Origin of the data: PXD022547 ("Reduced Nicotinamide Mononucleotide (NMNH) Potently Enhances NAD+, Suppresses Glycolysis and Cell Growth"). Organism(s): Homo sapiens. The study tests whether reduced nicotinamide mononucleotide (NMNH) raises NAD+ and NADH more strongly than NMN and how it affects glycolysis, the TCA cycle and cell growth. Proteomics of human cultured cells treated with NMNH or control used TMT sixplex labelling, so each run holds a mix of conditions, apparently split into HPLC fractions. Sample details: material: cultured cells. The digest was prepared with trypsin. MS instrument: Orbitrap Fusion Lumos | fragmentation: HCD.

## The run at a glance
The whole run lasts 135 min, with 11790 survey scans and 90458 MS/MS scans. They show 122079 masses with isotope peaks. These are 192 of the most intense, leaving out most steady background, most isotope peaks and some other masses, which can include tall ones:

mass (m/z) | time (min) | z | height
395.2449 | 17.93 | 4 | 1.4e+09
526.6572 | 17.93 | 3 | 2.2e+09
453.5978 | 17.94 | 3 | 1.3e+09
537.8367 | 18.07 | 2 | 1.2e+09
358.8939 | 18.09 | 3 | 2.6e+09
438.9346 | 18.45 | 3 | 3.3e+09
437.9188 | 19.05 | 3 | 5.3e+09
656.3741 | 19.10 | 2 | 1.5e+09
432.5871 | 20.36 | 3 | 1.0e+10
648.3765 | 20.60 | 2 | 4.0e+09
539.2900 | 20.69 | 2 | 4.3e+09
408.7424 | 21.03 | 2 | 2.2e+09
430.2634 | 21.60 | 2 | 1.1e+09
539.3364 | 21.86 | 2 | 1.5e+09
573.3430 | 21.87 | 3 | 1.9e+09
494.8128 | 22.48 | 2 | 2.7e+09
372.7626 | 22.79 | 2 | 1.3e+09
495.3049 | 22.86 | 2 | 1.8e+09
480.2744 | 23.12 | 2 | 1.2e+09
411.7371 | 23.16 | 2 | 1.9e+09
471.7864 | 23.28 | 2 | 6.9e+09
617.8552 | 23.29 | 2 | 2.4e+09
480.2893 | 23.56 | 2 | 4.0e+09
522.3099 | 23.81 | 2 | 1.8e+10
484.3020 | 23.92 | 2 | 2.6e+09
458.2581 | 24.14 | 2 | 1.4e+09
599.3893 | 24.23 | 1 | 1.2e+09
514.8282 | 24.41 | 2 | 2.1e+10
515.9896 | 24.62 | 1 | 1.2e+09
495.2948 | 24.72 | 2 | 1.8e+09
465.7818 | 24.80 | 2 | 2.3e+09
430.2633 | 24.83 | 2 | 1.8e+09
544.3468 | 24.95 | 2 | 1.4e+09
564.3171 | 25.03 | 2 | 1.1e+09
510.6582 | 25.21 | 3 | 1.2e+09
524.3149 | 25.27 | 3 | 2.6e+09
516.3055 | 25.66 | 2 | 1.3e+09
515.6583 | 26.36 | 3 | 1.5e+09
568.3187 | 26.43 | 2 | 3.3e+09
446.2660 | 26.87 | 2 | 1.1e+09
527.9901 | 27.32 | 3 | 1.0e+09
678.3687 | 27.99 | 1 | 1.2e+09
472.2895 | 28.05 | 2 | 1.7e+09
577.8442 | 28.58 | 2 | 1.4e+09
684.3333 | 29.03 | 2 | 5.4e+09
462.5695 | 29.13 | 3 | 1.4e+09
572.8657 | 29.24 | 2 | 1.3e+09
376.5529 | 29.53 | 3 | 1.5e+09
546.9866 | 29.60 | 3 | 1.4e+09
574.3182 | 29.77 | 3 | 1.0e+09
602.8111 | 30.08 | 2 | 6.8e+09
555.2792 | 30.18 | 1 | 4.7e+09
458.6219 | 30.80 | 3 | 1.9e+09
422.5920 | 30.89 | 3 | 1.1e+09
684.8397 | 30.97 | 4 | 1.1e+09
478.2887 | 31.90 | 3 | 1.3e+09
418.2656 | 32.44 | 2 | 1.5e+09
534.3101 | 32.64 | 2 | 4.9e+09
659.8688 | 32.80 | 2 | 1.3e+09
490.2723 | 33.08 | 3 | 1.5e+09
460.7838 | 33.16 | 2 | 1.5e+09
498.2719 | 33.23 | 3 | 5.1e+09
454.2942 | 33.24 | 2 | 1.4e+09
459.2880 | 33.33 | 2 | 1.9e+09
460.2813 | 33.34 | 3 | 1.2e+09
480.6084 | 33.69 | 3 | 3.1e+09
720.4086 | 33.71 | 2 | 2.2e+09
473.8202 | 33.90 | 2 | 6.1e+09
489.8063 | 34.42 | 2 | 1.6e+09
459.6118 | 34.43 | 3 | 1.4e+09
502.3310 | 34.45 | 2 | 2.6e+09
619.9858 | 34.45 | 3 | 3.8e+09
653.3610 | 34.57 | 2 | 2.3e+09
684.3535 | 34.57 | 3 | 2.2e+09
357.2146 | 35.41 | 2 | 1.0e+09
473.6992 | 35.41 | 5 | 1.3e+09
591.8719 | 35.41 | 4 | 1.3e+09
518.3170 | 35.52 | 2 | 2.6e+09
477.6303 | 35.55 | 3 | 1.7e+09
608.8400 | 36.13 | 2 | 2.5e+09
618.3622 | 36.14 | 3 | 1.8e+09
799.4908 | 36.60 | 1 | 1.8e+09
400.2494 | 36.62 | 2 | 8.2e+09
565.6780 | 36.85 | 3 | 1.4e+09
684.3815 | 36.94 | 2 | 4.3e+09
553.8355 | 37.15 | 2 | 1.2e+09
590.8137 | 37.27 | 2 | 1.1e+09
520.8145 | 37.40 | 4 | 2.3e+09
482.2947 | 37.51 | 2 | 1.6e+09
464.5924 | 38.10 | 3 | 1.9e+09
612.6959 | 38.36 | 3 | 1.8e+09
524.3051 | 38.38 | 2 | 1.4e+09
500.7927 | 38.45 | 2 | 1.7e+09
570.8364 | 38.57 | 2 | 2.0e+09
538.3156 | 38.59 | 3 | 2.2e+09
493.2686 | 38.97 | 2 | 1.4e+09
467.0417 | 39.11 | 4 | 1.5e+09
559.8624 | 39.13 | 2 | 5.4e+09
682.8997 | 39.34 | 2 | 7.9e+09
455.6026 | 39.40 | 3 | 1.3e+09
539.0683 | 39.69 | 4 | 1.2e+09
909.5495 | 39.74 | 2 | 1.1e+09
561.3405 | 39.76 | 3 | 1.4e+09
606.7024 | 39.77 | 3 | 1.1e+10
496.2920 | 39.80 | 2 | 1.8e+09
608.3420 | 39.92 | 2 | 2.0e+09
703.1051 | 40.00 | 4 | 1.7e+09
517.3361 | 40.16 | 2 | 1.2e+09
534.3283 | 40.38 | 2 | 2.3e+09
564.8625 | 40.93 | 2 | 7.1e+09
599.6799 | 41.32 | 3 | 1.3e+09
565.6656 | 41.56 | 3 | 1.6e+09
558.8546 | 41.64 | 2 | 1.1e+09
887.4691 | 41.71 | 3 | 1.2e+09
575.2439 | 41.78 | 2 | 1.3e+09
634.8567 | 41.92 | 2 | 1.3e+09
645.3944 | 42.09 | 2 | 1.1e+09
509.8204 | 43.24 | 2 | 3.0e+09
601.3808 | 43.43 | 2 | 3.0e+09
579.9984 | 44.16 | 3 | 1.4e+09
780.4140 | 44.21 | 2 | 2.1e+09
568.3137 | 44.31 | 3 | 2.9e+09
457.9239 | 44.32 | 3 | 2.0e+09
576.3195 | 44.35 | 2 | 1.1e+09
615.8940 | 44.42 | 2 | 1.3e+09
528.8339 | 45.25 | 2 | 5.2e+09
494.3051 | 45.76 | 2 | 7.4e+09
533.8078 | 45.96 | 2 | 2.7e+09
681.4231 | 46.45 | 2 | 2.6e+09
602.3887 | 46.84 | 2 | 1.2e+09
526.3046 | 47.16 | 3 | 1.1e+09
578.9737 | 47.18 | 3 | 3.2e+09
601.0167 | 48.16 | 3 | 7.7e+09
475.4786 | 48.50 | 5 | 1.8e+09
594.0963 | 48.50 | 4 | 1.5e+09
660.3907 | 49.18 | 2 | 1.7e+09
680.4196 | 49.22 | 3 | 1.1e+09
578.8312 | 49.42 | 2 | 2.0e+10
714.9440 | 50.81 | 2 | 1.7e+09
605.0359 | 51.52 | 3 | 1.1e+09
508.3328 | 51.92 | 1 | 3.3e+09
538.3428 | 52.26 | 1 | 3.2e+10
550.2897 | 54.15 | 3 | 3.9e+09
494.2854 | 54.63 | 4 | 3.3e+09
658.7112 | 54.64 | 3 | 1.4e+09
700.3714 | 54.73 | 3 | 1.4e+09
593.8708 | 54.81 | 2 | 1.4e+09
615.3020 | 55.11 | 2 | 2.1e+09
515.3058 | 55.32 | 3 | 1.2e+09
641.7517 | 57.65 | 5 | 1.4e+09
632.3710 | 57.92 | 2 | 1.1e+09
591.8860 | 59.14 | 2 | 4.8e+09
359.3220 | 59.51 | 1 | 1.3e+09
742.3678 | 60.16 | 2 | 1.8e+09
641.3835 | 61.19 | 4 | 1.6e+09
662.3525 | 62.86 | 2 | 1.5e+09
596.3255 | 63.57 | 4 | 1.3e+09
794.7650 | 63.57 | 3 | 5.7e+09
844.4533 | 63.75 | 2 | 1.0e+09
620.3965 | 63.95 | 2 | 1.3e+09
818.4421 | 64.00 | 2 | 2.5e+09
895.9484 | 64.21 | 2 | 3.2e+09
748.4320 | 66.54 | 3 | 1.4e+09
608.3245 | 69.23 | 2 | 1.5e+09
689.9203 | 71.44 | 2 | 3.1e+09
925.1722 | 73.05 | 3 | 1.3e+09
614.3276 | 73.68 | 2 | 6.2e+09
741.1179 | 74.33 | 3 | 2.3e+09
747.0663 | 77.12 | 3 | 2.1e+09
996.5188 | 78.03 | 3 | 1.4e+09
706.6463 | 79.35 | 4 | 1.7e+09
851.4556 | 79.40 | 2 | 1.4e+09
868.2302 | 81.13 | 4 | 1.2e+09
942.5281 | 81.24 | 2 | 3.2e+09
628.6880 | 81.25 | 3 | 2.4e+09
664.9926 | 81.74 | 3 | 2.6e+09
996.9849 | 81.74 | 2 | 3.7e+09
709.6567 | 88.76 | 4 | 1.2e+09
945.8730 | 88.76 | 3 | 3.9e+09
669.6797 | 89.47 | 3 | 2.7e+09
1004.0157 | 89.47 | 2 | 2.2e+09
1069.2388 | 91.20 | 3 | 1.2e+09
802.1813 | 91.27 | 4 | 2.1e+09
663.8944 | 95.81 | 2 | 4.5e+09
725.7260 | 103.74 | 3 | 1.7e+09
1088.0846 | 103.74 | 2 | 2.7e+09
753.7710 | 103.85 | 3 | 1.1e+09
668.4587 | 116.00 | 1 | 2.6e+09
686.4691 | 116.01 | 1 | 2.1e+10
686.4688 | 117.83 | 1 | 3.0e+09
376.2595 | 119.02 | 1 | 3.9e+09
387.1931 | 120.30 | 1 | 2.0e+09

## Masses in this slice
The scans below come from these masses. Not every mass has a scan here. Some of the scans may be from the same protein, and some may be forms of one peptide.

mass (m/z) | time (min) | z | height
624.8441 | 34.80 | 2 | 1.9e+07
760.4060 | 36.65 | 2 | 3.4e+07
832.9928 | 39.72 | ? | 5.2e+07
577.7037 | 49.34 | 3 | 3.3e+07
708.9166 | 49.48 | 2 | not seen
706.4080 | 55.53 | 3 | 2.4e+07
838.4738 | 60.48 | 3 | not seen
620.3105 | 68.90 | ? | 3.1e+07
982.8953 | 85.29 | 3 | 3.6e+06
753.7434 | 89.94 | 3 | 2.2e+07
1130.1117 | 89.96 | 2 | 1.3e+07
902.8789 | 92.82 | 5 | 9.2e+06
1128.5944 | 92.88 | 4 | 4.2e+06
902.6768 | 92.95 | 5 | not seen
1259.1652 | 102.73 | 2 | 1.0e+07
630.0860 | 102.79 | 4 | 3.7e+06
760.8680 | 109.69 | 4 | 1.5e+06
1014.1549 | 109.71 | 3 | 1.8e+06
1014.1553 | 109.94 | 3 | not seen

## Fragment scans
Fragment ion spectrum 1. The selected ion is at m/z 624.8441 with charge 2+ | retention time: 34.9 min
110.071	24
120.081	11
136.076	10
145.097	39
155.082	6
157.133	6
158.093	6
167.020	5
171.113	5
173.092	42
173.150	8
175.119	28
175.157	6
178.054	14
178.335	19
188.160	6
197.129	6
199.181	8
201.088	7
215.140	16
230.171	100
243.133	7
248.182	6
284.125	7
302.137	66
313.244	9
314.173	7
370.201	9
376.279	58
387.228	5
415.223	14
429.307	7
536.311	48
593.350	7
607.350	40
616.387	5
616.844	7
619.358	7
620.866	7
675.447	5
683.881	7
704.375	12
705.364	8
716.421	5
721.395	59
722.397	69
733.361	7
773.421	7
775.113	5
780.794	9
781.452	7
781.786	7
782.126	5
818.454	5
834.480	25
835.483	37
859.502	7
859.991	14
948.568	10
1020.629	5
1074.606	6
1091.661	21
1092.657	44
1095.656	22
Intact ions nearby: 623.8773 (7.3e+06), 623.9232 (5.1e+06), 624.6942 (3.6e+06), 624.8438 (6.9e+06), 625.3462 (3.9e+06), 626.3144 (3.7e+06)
Match: TAELLNAC[+57.0215]K[+229.1629] (confidence 0.99)
From: Aspartate--tRNA ligase, mitochondrial (DARS2, Q6PI48)
Fragment matches:
110.071	24	?
120.081	11	?
136.076	10	?
145.097	39	a2
155.082	6	b2-H2O
157.133	6	?
158.093	6	?
167.020	5	?
171.113	5	?
173.092	42	b2
173.150	8	?
175.119	28	?
175.157	6	?
178.054	14	?
178.335	19	?
188.160	6	?
197.129	6	?
199.181	8	?
201.088	7	?
215.140	16	?
230.171	100	cleaved tag
243.133	7	?
248.182	6	?
284.125	7	b3-H2O
302.137	66	b3
313.244	9	?
314.173	7	AEL internal
370.201	9	?
376.279	58	y1
387.228	5	a4
415.223	14	b4
429.307	7	?
536.311	48	y2
593.350	7	?
607.350	40	y3
616.387	5	?
616.844	7	?
619.358	7	?
620.866	7	?
675.447	5	?
683.881	7	?
704.375	12	y4-NH3
705.364	8	?
716.421	5	?
721.395	59	y4
722.397	69	?
733.361	7	?
773.421	7	?
775.113	5	?
780.794	9	?
781.452	7	?
781.786	7	?
782.126	5	?
818.454	5	?
834.480	25	y5
835.483	37	?
859.502	7	?
859.991	14	?
948.568	10	?
1020.629	5	?
1074.606	6	?
1091.661	21	?
1092.657	44	?
1095.656	22	?

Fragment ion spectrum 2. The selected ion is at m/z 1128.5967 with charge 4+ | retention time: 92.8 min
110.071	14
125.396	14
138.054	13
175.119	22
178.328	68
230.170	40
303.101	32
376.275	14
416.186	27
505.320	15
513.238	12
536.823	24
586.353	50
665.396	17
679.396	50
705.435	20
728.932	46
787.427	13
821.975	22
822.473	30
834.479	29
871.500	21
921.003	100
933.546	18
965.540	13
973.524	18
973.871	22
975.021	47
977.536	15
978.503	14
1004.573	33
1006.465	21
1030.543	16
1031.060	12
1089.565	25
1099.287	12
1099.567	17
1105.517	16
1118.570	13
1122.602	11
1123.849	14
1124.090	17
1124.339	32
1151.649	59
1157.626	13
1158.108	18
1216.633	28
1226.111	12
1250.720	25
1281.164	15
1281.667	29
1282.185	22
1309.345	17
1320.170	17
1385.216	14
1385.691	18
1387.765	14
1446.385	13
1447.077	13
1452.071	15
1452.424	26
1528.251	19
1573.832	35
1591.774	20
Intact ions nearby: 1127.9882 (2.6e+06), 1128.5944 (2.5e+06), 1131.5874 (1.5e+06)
Match: [+229.1629]-LGADK[+229.1629]EVWVWVMGEHHLDK[+229.1629]PYDVLC[+57.0215]NEIIAER isolated at M+2 (confidence 0.90)
From: SH2 domain-containing protein 4A (SH2D4A, Q9H788)
Fragment matches:
110.071	14	immonium H
125.396	14	?
138.054	13	?
175.119	22	y1
178.328	68	?
230.170	40	cleaved tag
303.101	32	?
376.275	14	?
416.186	27	?
505.320	15	?
513.238	12	?
536.823	24	b6 2+
586.353	50	b7 2+
665.396	17	?
679.396	50	b8 2+
705.435	20	?
728.932	46	b9 2+
787.427	13	?
821.975	22	b10 2+
822.473	30	b10 2+ iso1
834.479	29	?
871.500	21	b11 2+
921.003	100	?
933.546	18	?
965.540	13	b13 2+
973.524	18	b19 3+
973.871	22	?
975.021	47	y14 2+
977.536	15	?
978.503	14	?
1004.573	33	?
1006.465	21	?
1030.543	16	?
1031.060	12	?
1089.565	25	b15-H2O 2+
1099.287	12	?
1099.567	17	y9-H2O
1105.517	16	?
1118.570	13	?
1122.602	11	?
1123.849	14	precursor-NH3 4+
1124.090	17	?
1124.339	32	?
1151.649	59	?
1157.626	13	y17 2+
1158.108	18	b16-H2O 2+
1216.633	28	y10
1226.111	12	?
1250.720	25	?
1281.164	15	b18 2+
1281.667	29	y19-H2O 2+
1282.185	22	?
1309.345	17	?
1320.170	17	?
1385.216	14	?
1385.691	18	?
1387.765	14	?
1446.385	13	?
1447.077	13	?
1452.071	15	?
1452.424	26	?
1528.251	19	?
1573.832	35	?
1591.774	20	y13

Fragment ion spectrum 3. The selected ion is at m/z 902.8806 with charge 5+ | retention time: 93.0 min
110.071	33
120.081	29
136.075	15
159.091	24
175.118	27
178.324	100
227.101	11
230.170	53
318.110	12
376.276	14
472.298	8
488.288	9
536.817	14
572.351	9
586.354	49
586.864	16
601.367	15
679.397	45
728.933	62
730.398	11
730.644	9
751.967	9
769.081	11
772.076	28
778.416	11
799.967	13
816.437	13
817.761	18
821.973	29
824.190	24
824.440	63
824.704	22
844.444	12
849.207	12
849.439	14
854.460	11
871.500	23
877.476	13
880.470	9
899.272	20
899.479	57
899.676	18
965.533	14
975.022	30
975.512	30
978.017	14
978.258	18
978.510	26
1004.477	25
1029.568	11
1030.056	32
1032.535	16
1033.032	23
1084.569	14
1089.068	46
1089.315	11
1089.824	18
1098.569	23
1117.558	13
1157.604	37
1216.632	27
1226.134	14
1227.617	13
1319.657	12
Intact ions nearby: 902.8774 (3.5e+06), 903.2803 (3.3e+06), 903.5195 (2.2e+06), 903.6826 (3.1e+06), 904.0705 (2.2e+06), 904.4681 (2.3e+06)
Match: [+229.1629]-LGADK[+229.1629]EVWVWVMGEHHLDK[+229.1629]PYDVLC[+57.0215]NEIIAER isolated at M+1 (confidence 0.99)
From: SH2 domain-containing protein 4A (SH2D4A, Q9H788)
Fragment matches:
110.071	33	immonium H
120.081	29	?
136.075	15	immonium Y
159.091	24	immonium W
175.118	27	y1
178.324	100	?
227.101	11	?
230.170	53	cleaved tag
318.110	12	MGE internal
376.276	14	?
472.298	8	b5 2+
488.288	9	y4
536.817	14	b6 2+
572.351	9	?
586.354	49	b7 2+
586.864	16	?
601.367	15	y5
679.397	45	b8 2+
728.933	62	b9 2+
730.398	11	y6
730.644	9	?
751.967	9	?
769.081	11	?
772.076	28	y17 3+
778.416	11	b16 3+
799.967	13	?
816.437	13	?
817.761	18	y18 3+
821.973	29	b10 2+
824.190	24	?
824.440	63	?
824.704	22	?
844.444	12	y7
849.207	12	?
849.439	14	?
854.460	11	b18 3+
871.500	23	b11 2+
877.476	13	?
880.470	9	?
899.272	20	precursor-NH3 5+
899.479	57	precursor-NH3 5+ iso1
899.676	18	precursor-NH3 5+ iso2
965.533	14	b13 2+
975.022	30	y14 2+
975.512	30	?
978.017	14	?
978.258	18	?
978.510	26	?
1004.477	25	y8
1029.568	11	?
1030.056	32	b14 2+
1032.535	16	y15 2+
1033.032	23	y15 2+ iso1
1084.569	14	?
1089.068	46	y16 2+
1089.315	11	?
1089.824	18	?
1098.569	23	b15 2+
1117.558	13	y9
1157.604	37	y17 2+
1216.632	27	y10
1226.134	14	y18 2+
1227.617	13	?
1319.657	12	?

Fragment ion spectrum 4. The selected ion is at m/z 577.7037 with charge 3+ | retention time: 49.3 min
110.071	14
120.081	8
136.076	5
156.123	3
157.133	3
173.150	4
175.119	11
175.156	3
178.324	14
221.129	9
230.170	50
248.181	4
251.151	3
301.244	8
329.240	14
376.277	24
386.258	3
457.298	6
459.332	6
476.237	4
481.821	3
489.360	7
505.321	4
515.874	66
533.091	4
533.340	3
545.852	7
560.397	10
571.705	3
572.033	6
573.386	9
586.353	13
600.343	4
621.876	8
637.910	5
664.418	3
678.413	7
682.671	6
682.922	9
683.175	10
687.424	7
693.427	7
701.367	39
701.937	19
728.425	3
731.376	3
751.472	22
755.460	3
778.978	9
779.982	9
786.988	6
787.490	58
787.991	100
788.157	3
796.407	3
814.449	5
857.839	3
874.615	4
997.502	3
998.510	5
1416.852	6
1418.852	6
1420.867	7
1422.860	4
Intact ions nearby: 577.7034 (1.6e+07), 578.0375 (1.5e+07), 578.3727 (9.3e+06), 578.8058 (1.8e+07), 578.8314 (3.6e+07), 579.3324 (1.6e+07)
Match: [+229.1629]-VQEDIK[+229.1629]ALK[+229.1629] (confidence 0.99)
From: Nucleoporin p58/p45 (NUP58, Q9BVL2)
Fragment matches:
110.071	14	?
120.081	8	?
136.076	5	?
156.123	3	?
157.133	3	?
173.150	4	?
175.119	11	?
175.156	3	?
178.324	14	?
221.129	9	?
230.170	50	cleaved tag
248.181	4	?
251.151	3	?
301.244	8	a1
329.240	14	b1
376.277	24	y1
386.258	3	?
457.298	6	b2
459.332	6	y4 2+
476.237	4	?
481.821	3	?
489.360	7	y2
505.321	4	?
515.874	66	y5 2+
533.091	4	?
533.340	3	?
545.852	7	?
560.397	10	y3
571.705	3	precursor-H2O 3+
572.033	6	precursor-NH3 3+
573.386	9	y6 2+
586.353	13	b6 2+
600.343	4	?
621.876	8	b7 2+
637.910	5	y7 2+
664.418	3	?
678.413	7	b8 2+
682.671	6	?
682.922	9	?
683.175	10	?
687.424	7	?
693.427	7	y8-NH3 2+
701.367	39	b4
701.937	19	y8 2+
728.425	3	?
731.376	3	?
751.472	22	?
755.460	3	?
778.978	9	?
779.982	9	?
786.988	6	?
787.490	58	?
787.991	100	?
788.157	3	?
796.407	3	?
814.449	5	b5
857.839	3	?
874.615	4	?
997.502	3	?
998.510	5	?
1416.852	6	?
1418.852	6	?
1420.867	7	?
1422.860	4	?

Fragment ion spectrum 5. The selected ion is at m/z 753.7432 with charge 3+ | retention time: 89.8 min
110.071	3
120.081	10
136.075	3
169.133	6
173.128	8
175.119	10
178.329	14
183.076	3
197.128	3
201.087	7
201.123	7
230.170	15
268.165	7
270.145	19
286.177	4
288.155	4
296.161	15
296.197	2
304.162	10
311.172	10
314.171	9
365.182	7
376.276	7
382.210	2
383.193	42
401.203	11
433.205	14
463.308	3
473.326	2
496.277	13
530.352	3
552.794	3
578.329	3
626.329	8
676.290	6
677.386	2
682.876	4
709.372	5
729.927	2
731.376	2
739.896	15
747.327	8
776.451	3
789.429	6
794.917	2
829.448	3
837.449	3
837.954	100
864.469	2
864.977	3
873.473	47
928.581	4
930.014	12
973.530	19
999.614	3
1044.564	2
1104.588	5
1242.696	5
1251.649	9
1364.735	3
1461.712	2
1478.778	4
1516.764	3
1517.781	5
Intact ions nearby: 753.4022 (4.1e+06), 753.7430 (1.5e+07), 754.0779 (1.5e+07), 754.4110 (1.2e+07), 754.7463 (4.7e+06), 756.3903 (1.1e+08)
Match: [+42.0106]-ASLSLAPVNIFK[+229.1629]AGADEER (confidence 0.99)
From: T-complex protein 1 subunit beta (CCT2, P78371)
Fragment matches:
110.071	3	?
120.081	10	immonium F
136.075	3	?
169.133	6	PV-CO internal
173.128	8	SL-CO internal
175.119	10	y1
178.329	14	?
183.076	3	b2-H2O
197.128	3	PV internal
201.087	7	b2
201.123	7	SL internal
230.170	15	cleaved tag
268.165	7	APV internal
270.145	19	SLS-H2O internal
286.177	4	a3
288.155	4	SLS internal
296.161	15	b3-H2O
296.197	2	?
304.162	10	y2
311.172	10	PVN internal
314.171	9	b3
365.182	7	?
376.276	7	?
382.210	2	APVN internal
383.193	42	b4-H2O
401.203	11	b4
433.205	14	y3
463.308	3	?
473.326	2	?
496.277	13	b5-H2O
530.352	3	?
552.794	3	y8 2+
578.329	3	?
626.329	8	y9 2+
676.290	6	y6
677.386	2	?
682.876	4	y10 2+
709.372	5	?
729.927	2	?
731.376	2	y11-NH3 2+
739.896	15	y11 2+
747.327	8	y7
776.451	3	?
789.429	6	y12 2+
794.917	2	?
829.448	3	y13-NH3 2+
837.449	3	?
837.954	100	y13 2+
864.469	2	y14-H2O 2+
864.977	3	y14-H2O 2+ iso1
873.473	47	y14 2+
928.581	4	PVNIFK[+229.1629] internal
930.014	12	y15 2+
973.530	19	y16 2+
999.614	3	?
1044.564	2	?
1104.588	5	y8
1242.696	5	?
1251.649	9	y9
1364.735	3	y10
1461.712	2	?
1478.778	4	y11
1516.764	3	?
1517.781	5	?

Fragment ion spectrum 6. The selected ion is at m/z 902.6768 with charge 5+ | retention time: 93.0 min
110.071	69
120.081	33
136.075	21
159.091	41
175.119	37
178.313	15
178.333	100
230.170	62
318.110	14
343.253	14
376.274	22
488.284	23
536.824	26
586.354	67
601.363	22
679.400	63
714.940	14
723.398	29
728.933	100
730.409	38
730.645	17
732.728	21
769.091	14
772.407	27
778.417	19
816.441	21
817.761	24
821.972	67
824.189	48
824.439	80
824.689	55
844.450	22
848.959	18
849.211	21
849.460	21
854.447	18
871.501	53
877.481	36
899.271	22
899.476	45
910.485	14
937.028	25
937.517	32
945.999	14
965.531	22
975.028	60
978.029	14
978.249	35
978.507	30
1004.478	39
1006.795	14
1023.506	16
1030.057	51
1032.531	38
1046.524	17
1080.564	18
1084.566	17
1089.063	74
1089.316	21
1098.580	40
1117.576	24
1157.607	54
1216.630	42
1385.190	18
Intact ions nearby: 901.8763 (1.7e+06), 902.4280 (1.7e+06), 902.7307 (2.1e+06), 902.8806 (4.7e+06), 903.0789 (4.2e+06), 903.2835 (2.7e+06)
Match: [+229.1629]-LGADK[+229.1629]EVWVWVMGEHHLDK[+229.1629]PYDVLC[+57.0215]NEIIAER (confidence 0.99)
From: SH2 domain-containing protein 4A (SH2D4A, Q9H788)
Fragment matches:
110.071	69	immonium H
120.081	33	?
136.075	21	immonium Y
159.091	41	immonium W
175.119	37	y1
178.313	15	?
178.333	100	?
230.170	62	cleaved tag
318.110	14	MGE internal
343.253	14	b1
376.274	22	?
488.284	23	y4
536.824	26	b6 2+
586.354	67	b7 2+
601.363	22	y5
679.400	63	b8 2+
714.940	14	?
723.398	29	?
728.933	100	b9 2+
730.409	38	y6
730.645	17	?
732.728	21	b15 3+
769.091	14	?
772.407	27	?
778.417	19	b16 3+
816.441	21	?
817.761	24	y18 3+
821.972	67	b10 2+
824.189	48	?
824.439	80	?
824.689	55	?
844.450	22	y7
848.959	18	?
849.211	21	?
849.460	21	?
854.447	18	b18 3+
871.501	53	b11 2+
877.481	36	?
899.271	22	precursor-NH3 5+
899.476	45	precursor-NH3 5+ iso1
910.485	14	?
937.028	25	b12 2+
937.517	32	?
945.999	14	?
965.531	22	b13 2+
975.028	60	y14 2+
978.029	14	?
978.249	35	?
978.507	30	?
1004.478	39	y8
1006.795	14	?
1023.506	16	?
1030.057	51	b14 2+
1032.531	38	y15 2+
1046.524	17	?
1080.564	18	y16-NH3 2+
1084.566	17	?
1089.063	74	y16 2+
1089.316	21	?
1098.580	40	b15 2+
1117.576	24	y9
1157.607	54	y17 2+
1216.630	42	y10
1385.190	18	?

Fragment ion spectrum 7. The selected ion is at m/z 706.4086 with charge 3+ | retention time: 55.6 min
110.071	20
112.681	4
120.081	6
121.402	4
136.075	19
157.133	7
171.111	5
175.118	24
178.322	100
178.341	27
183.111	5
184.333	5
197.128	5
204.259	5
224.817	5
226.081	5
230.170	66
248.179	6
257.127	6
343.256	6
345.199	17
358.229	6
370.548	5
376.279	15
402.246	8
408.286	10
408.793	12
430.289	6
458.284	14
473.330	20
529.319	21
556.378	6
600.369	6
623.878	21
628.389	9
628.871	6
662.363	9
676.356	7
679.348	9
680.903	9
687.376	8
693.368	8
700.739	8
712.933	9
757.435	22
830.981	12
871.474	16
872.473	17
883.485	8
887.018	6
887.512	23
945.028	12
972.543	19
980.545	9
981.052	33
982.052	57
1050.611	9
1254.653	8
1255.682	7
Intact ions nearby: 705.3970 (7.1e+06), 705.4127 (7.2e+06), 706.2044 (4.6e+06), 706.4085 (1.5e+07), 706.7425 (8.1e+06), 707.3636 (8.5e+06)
Match: [+229.1629]-DLAVENPVK[+229.1629]YQGLGR (confidence 0.99)
From: Mitochondrial chaperone BCS1 (BCS1L, Q9Y276)
Fragment matches:
110.071	20	?
112.681	4	?
120.081	6	?
121.402	4	?
136.075	19	immonium Y
157.133	7	?
171.111	5	?
175.118	24	y1
178.322	100	?
178.341	27	?
183.111	5	?
184.333	5	?
197.128	5	?
204.259	5	?
224.817	5	?
226.081	5	?
230.170	66	cleaved tag
248.179	6	?
257.127	6	?
343.256	6	?
345.199	17	b1
358.229	6	?
370.548	5	?
376.279	15	?
402.246	8	y4
408.286	10	?
408.793	12	?
430.289	6	a2
458.284	14	b2
473.330	20	?
529.319	21	b3
556.378	6	?
600.369	6	?
623.878	21	y9 2+
628.389	9	b4
628.871	6	?
662.363	9	?
676.356	7	?
679.348	9	?
680.903	9	y10 2+
687.376	8	?
693.368	8	y6
700.739	8	precursor-NH3 3+
712.933	9	b9 2+
757.435	22	b5
830.981	12	?
871.474	16	b6
872.473	17	?
883.485	8	?
887.018	6	b12 2+
887.512	23	?
945.028	12	?
972.543	19	?
980.545	9	?
981.052	33	?
982.052	57	?
1050.611	9	y7
1254.653	8	?
1255.682	7	?

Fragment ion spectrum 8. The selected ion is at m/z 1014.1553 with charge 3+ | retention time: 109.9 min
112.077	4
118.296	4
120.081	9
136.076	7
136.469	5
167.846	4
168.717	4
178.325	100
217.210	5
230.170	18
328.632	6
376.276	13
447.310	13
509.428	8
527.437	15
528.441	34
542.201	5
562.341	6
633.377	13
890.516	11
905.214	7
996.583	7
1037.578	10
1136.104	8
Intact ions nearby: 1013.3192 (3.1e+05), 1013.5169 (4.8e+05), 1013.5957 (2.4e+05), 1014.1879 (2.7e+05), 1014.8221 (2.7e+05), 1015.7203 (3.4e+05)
Match: [+42.0106]-MTDQENNNNISSNPFAALFGSLADAK[+229.1629] (confidence 0.60)
From: Ubiquitin conjugation factor E4 A (UBE4A, Q14139), if the peptide is right
Fragment matches:
112.077	4	?
118.296	4	?
120.081	9	immonium F
136.076	7	?
136.469	5	?
167.846	4	?
168.717	4	?
178.325	100	?
217.210	5	?
230.170	18	cleaved tag
328.632	6	?
376.276	13	y1
447.310	13	y2
509.428	8	?
527.437	15	?
528.441	34	?
542.201	5	?
562.341	6	y3
633.377	13	y4
890.516	11	y7
905.214	7	?
996.583	7	?
1037.578	10	y8
1136.104	8	?

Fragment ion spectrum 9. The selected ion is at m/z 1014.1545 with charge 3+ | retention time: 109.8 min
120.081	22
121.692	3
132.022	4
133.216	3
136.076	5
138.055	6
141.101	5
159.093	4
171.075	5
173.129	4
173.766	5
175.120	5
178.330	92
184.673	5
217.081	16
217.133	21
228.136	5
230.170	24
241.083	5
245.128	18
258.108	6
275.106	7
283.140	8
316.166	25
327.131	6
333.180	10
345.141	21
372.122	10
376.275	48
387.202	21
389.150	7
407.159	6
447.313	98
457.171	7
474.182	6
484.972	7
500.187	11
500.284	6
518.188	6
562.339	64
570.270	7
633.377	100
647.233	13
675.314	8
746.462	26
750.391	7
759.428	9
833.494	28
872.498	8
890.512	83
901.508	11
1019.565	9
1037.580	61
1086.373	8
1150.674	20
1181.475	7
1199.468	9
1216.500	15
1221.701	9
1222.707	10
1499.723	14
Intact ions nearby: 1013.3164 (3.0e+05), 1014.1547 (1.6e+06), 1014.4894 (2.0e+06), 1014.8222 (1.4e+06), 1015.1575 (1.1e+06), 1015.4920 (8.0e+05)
Match: [+42.0106]-MTDQENNNNISSNPFAALFGSLADAK[+229.1629] (confidence 0.99)
From: Ubiquitin conjugation factor E4 A (UBE4A, Q14139)
Fragment matches:
120.081	22	immonium F
121.692	3	?
132.022	4	?
133.216	3	?
136.076	5	?
138.055	6	?
141.101	5	?
159.093	4	?
171.075	5	?
173.129	4	?
173.766	5	?
175.120	5	?
178.330	92	?
184.673	5	?
217.081	16	TD internal
217.133	21	PF-CO internal
228.136	5	NI internal
230.170	24	cleaved tag
241.083	5	?
245.128	18	PF internal
258.108	6	QE internal
275.106	7	b2
283.140	8	?
316.166	25	PFA internal
327.131	6	TDQ-H2O internal
333.180	10	?
345.141	21	TDQ internal
372.122	10	b3-H2O
376.275	48	y1
387.202	21	PFAA internal
389.150	7	?
407.159	6	?
447.313	98	y2
457.171	7	?
474.182	6	TDQE internal
484.972	7	?
500.187	11	b4-H2O
500.284	6	PFAAL internal
518.188	6	b4
562.339	64	y3
570.270	7	?
633.377	100	y4
647.233	13	b5
675.314	8	?
746.462	26	y5
750.391	7	?
759.428	9	?
833.494	28	y6
872.498	8	y7-H2O
890.512	83	y7
901.508	11	?
1019.565	9	y8-H2O
1037.580	61	y8
1086.373	8	b9-NH3
1150.674	20	y9
1181.475	7	?
1199.468	9	b10-NH3
1216.500	15	b10
1221.701	9	y10
1222.707	10	y10 iso1
1499.723	14	?

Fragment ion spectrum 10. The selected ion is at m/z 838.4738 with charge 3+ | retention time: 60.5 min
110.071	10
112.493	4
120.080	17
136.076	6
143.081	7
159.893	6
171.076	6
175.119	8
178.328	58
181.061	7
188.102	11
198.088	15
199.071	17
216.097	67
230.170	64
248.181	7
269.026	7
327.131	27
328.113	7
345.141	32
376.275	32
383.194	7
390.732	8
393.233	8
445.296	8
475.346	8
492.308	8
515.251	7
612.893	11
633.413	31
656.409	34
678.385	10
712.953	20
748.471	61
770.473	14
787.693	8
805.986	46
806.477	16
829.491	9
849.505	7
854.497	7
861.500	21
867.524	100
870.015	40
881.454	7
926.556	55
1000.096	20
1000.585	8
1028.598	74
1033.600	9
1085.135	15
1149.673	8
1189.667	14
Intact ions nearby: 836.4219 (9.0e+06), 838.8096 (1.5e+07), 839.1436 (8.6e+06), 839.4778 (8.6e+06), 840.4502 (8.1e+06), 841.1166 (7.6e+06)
Match: NTEIGFLQDALSK[+229.1629]PHGTVK[+229.1629] (confidence 0.99)
From: Aspartate--tRNA ligase, mitochondrial (DARS2, Q6PI48)
Fragment matches:
110.071	10	immonium H
112.493	4	?
120.080	17	immonium F
136.076	6	?
143.081	7	?
159.893	6	?
171.076	6	?
175.119	8	?
178.328	58	?
181.061	7	?
188.102	11	a2
198.088	15	b2-H2O
199.071	17	b2-NH3
216.097	67	b2
230.170	64	cleaved tag
248.181	7	?
269.026	7	?
327.131	27	b3-H2O
328.113	7	b3-NH3
345.141	32	b3
376.275	32	y1
383.194	7	?
390.732	8	?
393.233	8	?
445.296	8	SK[+229.1629] internal
475.346	8	y2
492.308	8	?
515.251	7	b5
612.893	11	y7 2+
633.413	31	y4
656.409	34	y8 2+
678.385	10	?
712.953	20	y9 2+
748.471	61	y10 2+
770.473	14	y5
787.693	8	?
805.986	46	y11 2+
806.477	16	?
829.491	9	?
849.505	7	y6-H2O
854.497	7	?
861.500	21	y12-NH3 2+
867.524	100	y6
870.015	40	y12 2+
881.454	7	?
926.556	55	y13 2+
1000.096	20	y14 2+
1000.585	8	?
1028.598	74	y15 2+
1033.600	9	?
1085.135	15	y16 2+
1149.673	8	y17 2+
1189.667	14	?

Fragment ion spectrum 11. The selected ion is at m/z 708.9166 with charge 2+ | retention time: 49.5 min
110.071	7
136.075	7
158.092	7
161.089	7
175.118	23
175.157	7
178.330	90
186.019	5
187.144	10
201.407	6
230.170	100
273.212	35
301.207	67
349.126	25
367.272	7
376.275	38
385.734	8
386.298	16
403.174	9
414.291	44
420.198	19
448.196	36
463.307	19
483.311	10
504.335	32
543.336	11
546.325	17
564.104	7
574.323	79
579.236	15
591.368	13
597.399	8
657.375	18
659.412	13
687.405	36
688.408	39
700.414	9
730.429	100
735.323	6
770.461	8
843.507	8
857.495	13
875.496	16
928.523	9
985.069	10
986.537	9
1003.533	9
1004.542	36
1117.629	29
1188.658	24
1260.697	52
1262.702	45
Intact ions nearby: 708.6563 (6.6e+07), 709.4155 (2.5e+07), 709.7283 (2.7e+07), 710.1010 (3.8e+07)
Match: [+229.1629]-AIC[+57.0215]IPEGAK[+229.1629] (confidence 0.99)
From: Aspartate--tRNA ligase, mitochondrial (DARS2, Q6PI48)
Fragment matches:
110.071	7	?
136.075	7	?
158.092	7	?
161.089	7	?
175.118	23	?
175.157	7	?
178.330	90	?
186.019	5	?
187.144	10	?
201.407	6	?
230.170	100	cleaved tag
273.212	35	a1
301.207	67	b1
349.126	25	?
367.272	7	?
376.275	38	y1
385.734	8	?
386.298	16	a2
403.174	9	?
414.291	44	b2
420.198	19	?
448.196	36	?
463.307	19	?
483.311	10	?
504.335	32	y3
543.336	11	?
546.325	17	a3
564.104	7	?
574.323	79	b3
579.236	15	?
591.368	13	?
597.399	8	?
657.375	18	?
659.412	13	a4
687.405	36	b4
688.408	39	?
700.414	9	?
730.429	100	y5
735.323	6	?
770.461	8	?
843.507	8	y6
857.495	13	?
875.496	16	?
928.523	9	?
985.069	10	?
986.537	9	?
1003.533	9	?
1004.542	36	?
1117.629	29	?
1188.658	24	?
1260.697	52	?
1262.702	45	?

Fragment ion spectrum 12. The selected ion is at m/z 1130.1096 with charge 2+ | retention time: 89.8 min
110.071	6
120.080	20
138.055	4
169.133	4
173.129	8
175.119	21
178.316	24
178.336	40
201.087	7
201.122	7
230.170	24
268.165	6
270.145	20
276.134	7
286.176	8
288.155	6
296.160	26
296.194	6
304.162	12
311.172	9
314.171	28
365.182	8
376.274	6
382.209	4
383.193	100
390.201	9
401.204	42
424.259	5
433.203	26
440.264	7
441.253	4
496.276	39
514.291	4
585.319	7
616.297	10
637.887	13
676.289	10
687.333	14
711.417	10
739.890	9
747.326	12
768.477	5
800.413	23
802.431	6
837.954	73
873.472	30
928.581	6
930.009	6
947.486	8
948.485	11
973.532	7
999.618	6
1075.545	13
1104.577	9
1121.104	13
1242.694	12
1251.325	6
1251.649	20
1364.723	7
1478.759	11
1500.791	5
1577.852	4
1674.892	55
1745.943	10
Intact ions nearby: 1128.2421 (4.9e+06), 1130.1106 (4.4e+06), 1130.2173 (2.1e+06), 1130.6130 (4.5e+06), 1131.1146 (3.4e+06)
The same neutral mass as scan 5, in a different charge state and at about the same time. Recurring here: that scan's y9, y10, y11, y11 2+, y13 2+, y14 2+, y15 2+ and y16 2+.
Match: [+42.0106]-ASLSLAPVNIFK[+229.1629]AGADEER (confidence 0.99)
From: T-complex protein 1 subunit beta (CCT2, P78371)
Fragment matches:
110.071	6	?
120.080	20	immonium F
138.055	4	?
169.133	4	?
173.129	8	SL-CO internal
175.119	21	y1
178.316	24	?
178.336	40	?
201.087	7	b2
201.122	7	SL internal
230.170	24	cleaved tag
268.165	6	APV internal
270.145	20	SLS-H2O internal
276.134	7	?
286.176	8	a3
288.155	6	SLS internal
296.160	26	b3-H2O
296.194	6	?
304.162	12	y2
311.172	9	PVN internal
314.171	28	b3
365.182	8	?
376.274	6	?
382.209	4	APVN internal
383.193	100	b4-H2O
390.201	9	?
401.204	42	b4
424.259	5	?
433.203	26	y3
440.264	7	?
441.253	4	?
496.276	39	b5-H2O
514.291	4	b5
585.319	7	b6
616.297	10	?
637.887	13	?
676.289	10	y6
687.333	14	?
711.417	10	?
739.890	9	y11 2+
747.326	12	y7
768.477	5	?
800.413	23	?
802.431	6	?
837.954	73	y13 2+
873.472	30	y14 2+
928.581	6	PVNIFK[+229.1629] internal
930.009	6	y15 2+
947.486	8	?
948.485	11	?
973.532	7	y16 2+
999.618	6	?
1075.545	13	?
1104.577	9	y8
1121.104	13	precursor-H2O 2+
1242.694	12	?
1251.325	6	?
1251.649	20	y9
1364.723	7	y10
1478.759	11	y11
1500.791	5	?
1577.852	4	y12
1674.892	55	y13
1745.943	10	y14

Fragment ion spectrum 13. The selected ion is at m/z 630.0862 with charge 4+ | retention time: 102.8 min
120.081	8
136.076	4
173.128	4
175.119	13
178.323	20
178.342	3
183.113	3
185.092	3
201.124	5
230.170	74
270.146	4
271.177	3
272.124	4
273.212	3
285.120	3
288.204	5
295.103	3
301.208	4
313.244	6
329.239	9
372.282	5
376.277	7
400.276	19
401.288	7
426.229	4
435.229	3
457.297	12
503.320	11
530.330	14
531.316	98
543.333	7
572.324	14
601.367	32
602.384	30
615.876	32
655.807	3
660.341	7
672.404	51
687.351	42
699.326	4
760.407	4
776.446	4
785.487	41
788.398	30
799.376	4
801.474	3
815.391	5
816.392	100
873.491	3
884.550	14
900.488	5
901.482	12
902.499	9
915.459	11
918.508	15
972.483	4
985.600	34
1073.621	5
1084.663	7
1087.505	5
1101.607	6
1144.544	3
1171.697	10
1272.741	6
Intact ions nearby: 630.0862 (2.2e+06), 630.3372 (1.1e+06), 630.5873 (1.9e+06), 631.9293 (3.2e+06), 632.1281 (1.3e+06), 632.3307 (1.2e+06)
Match: [+229.1629]-VQDDEVGDGTTSVTVLAAELLR (confidence 0.99)
From: T-complex protein 1 subunit beta (CCT2, P78371)
Fragment matches:
120.081	8	?
136.076	4	?
173.128	4	VT-CO internal
175.119	13	y1
178.323	20	?
178.342	3	?
183.113	3	VT-H2O internal
185.092	3	?
201.124	5	VT internal
230.170	74	cleaved tag
270.146	4	?
271.177	3	y2-NH3
272.124	4	VGD internal
273.212	3	?
285.120	3	?
288.204	5	y2
295.103	3	?
301.208	4	?
313.244	6	?
329.239	9	b1
372.282	5	?
376.277	7	?
400.276	19	?
401.288	7	y3
426.229	4	?
435.229	3	?
457.297	12	b2
503.320	11	?
530.330	14	y4
531.316	98	?
543.333	7	?
572.324	14	b3
601.367	32	y5
602.384	30	?
615.876	32	?
655.807	3	?
660.341	7	?
672.404	51	y6
687.351	42	b4
699.326	4	?
760.407	4	?
776.446	4	?
785.487	41	y7
788.398	30	a5
799.376	4	b5-NH3
801.474	3	?
815.391	5	?
816.392	100	b5
873.491	3	?
884.550	14	y8
900.488	5	?
901.482	12	?
902.499	9	?
915.459	11	b6
918.508	15	?
972.483	4	b7
985.600	34	y9
1073.621	5	?
1084.663	7	y10
1087.505	5	b8
1101.607	6	?
1144.544	3	b9
1171.697	10	y11
1272.741	6	y12

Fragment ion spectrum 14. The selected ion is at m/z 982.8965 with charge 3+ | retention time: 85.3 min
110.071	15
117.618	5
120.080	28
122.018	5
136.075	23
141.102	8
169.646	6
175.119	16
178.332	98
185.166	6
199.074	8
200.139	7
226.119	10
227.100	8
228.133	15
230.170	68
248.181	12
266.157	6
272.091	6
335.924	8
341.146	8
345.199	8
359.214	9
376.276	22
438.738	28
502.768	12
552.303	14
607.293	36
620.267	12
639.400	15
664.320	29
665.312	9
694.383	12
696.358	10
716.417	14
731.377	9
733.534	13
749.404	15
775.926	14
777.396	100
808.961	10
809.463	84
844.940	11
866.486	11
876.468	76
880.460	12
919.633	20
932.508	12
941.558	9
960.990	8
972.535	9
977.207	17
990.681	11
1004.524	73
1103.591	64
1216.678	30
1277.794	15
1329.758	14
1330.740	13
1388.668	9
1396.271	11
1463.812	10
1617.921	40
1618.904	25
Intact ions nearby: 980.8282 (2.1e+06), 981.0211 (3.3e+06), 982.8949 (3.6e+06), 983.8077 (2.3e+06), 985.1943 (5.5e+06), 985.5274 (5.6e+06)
Match: [+229.1629]-DFDGLVQVIIPQDESAASVK[+229.1629]K[+229.1629] (confidence 0.99)
From: Aspartate--tRNA ligase, mitochondrial (DARS2, Q6PI48)
Fragment matches:
110.071	15	?
117.618	5	?
120.080	28	immonium F
122.018	5	?
136.075	23	?
141.102	8	?
169.646	6	?
175.119	16	?
178.332	98	?
185.166	6	?
199.074	8	?
200.139	7	VQ-CO internal
226.119	10	PQ internal
227.100	8	?
228.133	15	VQ internal
230.170	68	cleaved tag
248.181	12	?
266.157	6	?
272.091	6	?
335.924	8	?
341.146	8	PQD internal
345.199	8	b1
359.214	9	?
376.276	22	y1
438.738	28	?
502.768	12	?
552.303	14	?
607.293	36	b3
620.267	12	?
639.400	15	y8 2+
664.320	29	b4
665.312	9	?
694.383	12	?
696.358	10	?
716.417	14	?
731.377	9	?
733.534	13	y2
749.404	15	a5
775.926	14	?
777.396	100	b5
808.961	10	?
809.463	84	y11 2+
844.940	11	?
866.486	11	?
876.468	76	b6
880.460	12	?
919.633	20	y4
932.508	12	?
941.558	9	?
960.990	8	?
972.535	9	?
977.207	17	?
990.681	11	y5
1004.524	73	b7
1103.591	64	b8
1216.678	30	b9
1277.794	15	y8
1329.758	14	b10
1330.740	13	?
1388.668	9	?
1396.271	11	?
1463.812	10	?
1617.921	40	y11
1618.904	25	?

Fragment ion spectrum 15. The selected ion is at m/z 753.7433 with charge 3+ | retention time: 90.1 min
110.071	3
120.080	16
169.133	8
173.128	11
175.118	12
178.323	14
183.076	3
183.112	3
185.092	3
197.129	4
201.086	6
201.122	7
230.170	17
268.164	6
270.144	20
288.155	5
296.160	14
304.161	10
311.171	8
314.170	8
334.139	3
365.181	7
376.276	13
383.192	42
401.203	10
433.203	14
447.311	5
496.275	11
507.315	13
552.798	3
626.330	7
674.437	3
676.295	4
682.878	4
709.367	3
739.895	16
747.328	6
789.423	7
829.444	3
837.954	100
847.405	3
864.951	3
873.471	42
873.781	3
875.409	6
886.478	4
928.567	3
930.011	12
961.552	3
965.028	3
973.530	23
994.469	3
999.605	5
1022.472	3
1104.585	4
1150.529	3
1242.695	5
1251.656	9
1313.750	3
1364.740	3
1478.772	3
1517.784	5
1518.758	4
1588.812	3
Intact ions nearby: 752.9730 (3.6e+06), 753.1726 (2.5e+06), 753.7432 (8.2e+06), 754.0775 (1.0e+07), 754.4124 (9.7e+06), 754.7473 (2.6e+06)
Same precursor as scan 5 and at about the same time. Shared peaks include that scan's y10 2+, y11, y11 2+, y12 2+, y13 2+, y14 2+, y15 2+ and y16 2+.
Match: [+42.0106]-ASLSLAPVNIFK[+229.1629]AGADEER (confidence 0.99)
From: T-complex protein 1 subunit beta (CCT2, P78371)
Fragment matches:
110.071	3	?
120.080	16	immonium F
169.133	8	PV-CO internal
173.128	11	SL-CO internal
175.118	12	y1
178.323	14	?
183.076	3	b2-H2O
183.112	3	SL-H2O internal
185.092	3	?
197.129	4	PV internal
201.086	6	b2
201.122	7	SL internal
230.170	17	cleaved tag
268.164	6	APV internal
270.144	20	SLS-H2O internal
288.155	5	SLS internal
296.160	14	b3-H2O
304.161	10	y2
311.171	8	PVN internal
314.170	8	b3
334.139	3	?
365.181	7	?
376.276	13	?
383.192	42	b4-H2O
401.203	10	b4
433.203	14	y3
447.311	5	?
496.275	11	b5-H2O
507.315	13	?
552.798	3	y8 2+
626.330	7	y9 2+
674.437	3	?
676.295	4	y6
682.878	4	y10 2+
709.367	3	?
739.895	16	y11 2+
747.328	6	y7
789.423	7	y12 2+
829.444	3	y13-NH3 2+
837.954	100	y13 2+
847.405	3	?
864.951	3	y14-NH3 2+
873.471	42	y14 2+
873.781	3	?
875.409	6	?
886.478	4	?
928.567	3	?
930.011	12	y15 2+
961.552	3	?
965.028	3	y16-NH3 2+
973.530	23	y16 2+
994.469	3	?
999.605	5	?
1022.472	3	?
1104.585	4	y8
1150.529	3	?
1242.695	5	?
1251.656	9	y9
1313.750	3	?
1364.740	3	y10
1478.772	3	y11
1517.784	5	?
1518.758	4	?
1588.812	3	?

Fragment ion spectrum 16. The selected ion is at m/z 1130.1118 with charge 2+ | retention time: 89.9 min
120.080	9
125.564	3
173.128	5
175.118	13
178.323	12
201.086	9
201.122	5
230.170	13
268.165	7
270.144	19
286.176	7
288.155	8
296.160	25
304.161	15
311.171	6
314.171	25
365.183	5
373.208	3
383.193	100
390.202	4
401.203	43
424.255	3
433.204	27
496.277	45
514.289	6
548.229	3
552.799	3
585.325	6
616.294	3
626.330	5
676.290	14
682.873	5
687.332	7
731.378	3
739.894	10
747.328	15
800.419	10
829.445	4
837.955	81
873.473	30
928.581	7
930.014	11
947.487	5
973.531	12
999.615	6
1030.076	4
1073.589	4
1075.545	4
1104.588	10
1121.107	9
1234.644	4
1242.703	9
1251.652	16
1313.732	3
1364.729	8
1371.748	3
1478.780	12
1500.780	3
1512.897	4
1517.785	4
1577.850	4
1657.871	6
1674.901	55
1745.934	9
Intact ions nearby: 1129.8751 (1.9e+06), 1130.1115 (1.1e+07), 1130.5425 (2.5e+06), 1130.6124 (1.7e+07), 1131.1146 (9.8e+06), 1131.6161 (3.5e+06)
The same neutral mass as scan 15, at another charge and at about the same time. Shared peaks include scan 15's y10, y10 2+, y11, y11 2+, y13 2+, y14 2+, y15 2+ and y16 2+.
Match: [+42.0106]-ASLSLAPVNIFK[+229.1629]AGADEER (confidence 0.99)
From: T-complex protein 1 subunit beta (CCT2, P78371)
Fragment matches:
120.080	9	immonium F
125.564	3	?
173.128	5	SL-CO internal
175.118	13	y1
178.323	12	?
201.086	9	b2
201.122	5	SL internal
230.170	13	cleaved tag
268.165	7	APV internal
270.144	19	SLS-H2O internal
286.176	7	a3
288.155	8	SLS internal
296.160	25	b3-H2O
304.161	15	y2
311.171	6	PVN internal
314.171	25	b3
365.183	5	?
373.208	3	a4
383.193	100	b4-H2O
390.202	4	?
401.203	43	b4
424.255	3	PVNI internal
433.204	27	y3
496.277	45	b5-H2O
514.289	6	b5
548.229	3	y4
552.799	3	?
585.325	6	b6
616.294	3	?
626.330	5	y9 2+
676.290	14	y6
682.873	5	y10 2+
687.332	7	?
731.378	3	y11-NH3 2+
739.894	10	y11 2+
747.328	15	y7
800.419	10	?
829.445	4	y13-NH3 2+
837.955	81	y13 2+
873.473	30	y14 2+
928.581	7	PVNIFK[+229.1629] internal
930.014	11	y15 2+
947.487	5	?
973.531	12	y16 2+
999.615	6	?
1030.076	4	y17 2+
1073.589	4	y18 2+
1075.545	4	?
1104.588	10	y8
1121.107	9	precursor-H2O 2+
1234.644	4	?
1242.703	9	?
1251.652	16	y9
1313.732	3	?
1364.729	8	y10
1371.748	3	?
1478.780	12	y11
1500.780	3	?
1512.897	4	b12
1517.785	4	?
1577.850	4	y12
1657.871	6	y13-NH3
1674.901	55	y13
1745.934	9	y14

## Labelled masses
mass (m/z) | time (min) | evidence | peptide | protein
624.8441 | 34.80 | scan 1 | TAELLNAC[+57.0215]K[+229.1629] | DARS2
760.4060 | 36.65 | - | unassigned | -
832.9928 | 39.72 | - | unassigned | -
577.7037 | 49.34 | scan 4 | [+229.1629]-VQEDIK[+229.1629]ALK[+229.1629] | NUP58
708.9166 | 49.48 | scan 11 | [+229.1629]-AIC[+57.0215]IPEGAK[+229.1629] | DARS2
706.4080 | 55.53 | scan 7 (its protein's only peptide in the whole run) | [+229.1629]-DLAVENPVK[+229.1629]YQGLGR | BCS1L (rests on one peptide)
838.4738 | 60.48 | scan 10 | NTEIGFLQDALSK[+229.1629]PHGTVK[+229.1629] | DARS2
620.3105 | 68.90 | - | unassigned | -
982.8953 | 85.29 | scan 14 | [+229.1629]-DFDGLVQVIIPQDESAASVK[+229.1629]K[+229.1629] | DARS2
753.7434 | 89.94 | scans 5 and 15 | [+42.0106]-ASLSLAPVNIFK[+229.1629]AGADEER | CCT2
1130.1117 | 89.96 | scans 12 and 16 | [+42.0106]-ASLSLAPVNIFK[+229.1629]AGADEER | CCT2
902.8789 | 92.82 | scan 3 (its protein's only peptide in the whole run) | [+229.1629]-LGADK[+229.1629]EVWVWVMGEHHLDK[+229.1629]PYDVLC[+57.0215]NEIIAER isolated at M+1 | SH2D4A (rests on one peptide)
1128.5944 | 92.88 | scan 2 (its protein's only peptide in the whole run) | [+229.1629]-LGADK[+229.1629]EVWVWVMGEHHLDK[+229.1629]PYDVLC[+57.0215]NEIIAER isolated at M+2 | SH2D4A (rests on one peptide)
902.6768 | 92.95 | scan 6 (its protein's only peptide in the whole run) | [+229.1629]-LGADK[+229.1629]EVWVWVMGEHHLDK[+229.1629]PYDVLC[+57.0215]NEIIAER | SH2D4A (rests on one peptide)
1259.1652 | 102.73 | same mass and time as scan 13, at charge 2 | [+229.1629]-VQDDEVGDGTTSVTVLAAELLR | CCT2
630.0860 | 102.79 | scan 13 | [+229.1629]-VQDDEVGDGTTSVTVLAAELLR | CCT2
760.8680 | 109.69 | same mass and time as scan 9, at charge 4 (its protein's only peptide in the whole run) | [+42.0106]-MTDQENNNNISSNPFAALFGSLADAK[+229.1629] | UBE4A (rests on one peptide)
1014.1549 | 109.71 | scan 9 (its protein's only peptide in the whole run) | [+42.0106]-MTDQENNNNISSNPFAALFGSLADAK[+229.1629] | UBE4A (rests on one peptide)
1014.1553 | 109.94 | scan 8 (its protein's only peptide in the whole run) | [+42.0106]-MTDQENNNNISSNPFAALFGSLADAK[+229.1629] (uncertain) | UBE4A, if the peptide is right (rests on one peptide)

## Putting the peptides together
- Scans 1, 10, 11 and 14: 4 peptides of Aspartate--tRNA ligase, mitochondrial (DARS2, Q6PI48). These scans cover residues 85-105, 145-153 and 350-377 of its 645 residues.
- Scans 5, 12, 13, 15 and 16: 2 peptides of T-complex protein 1 subunit beta (CCT2, P78371). These scans cover residues 2-20 and 90-111 of its 535 residues.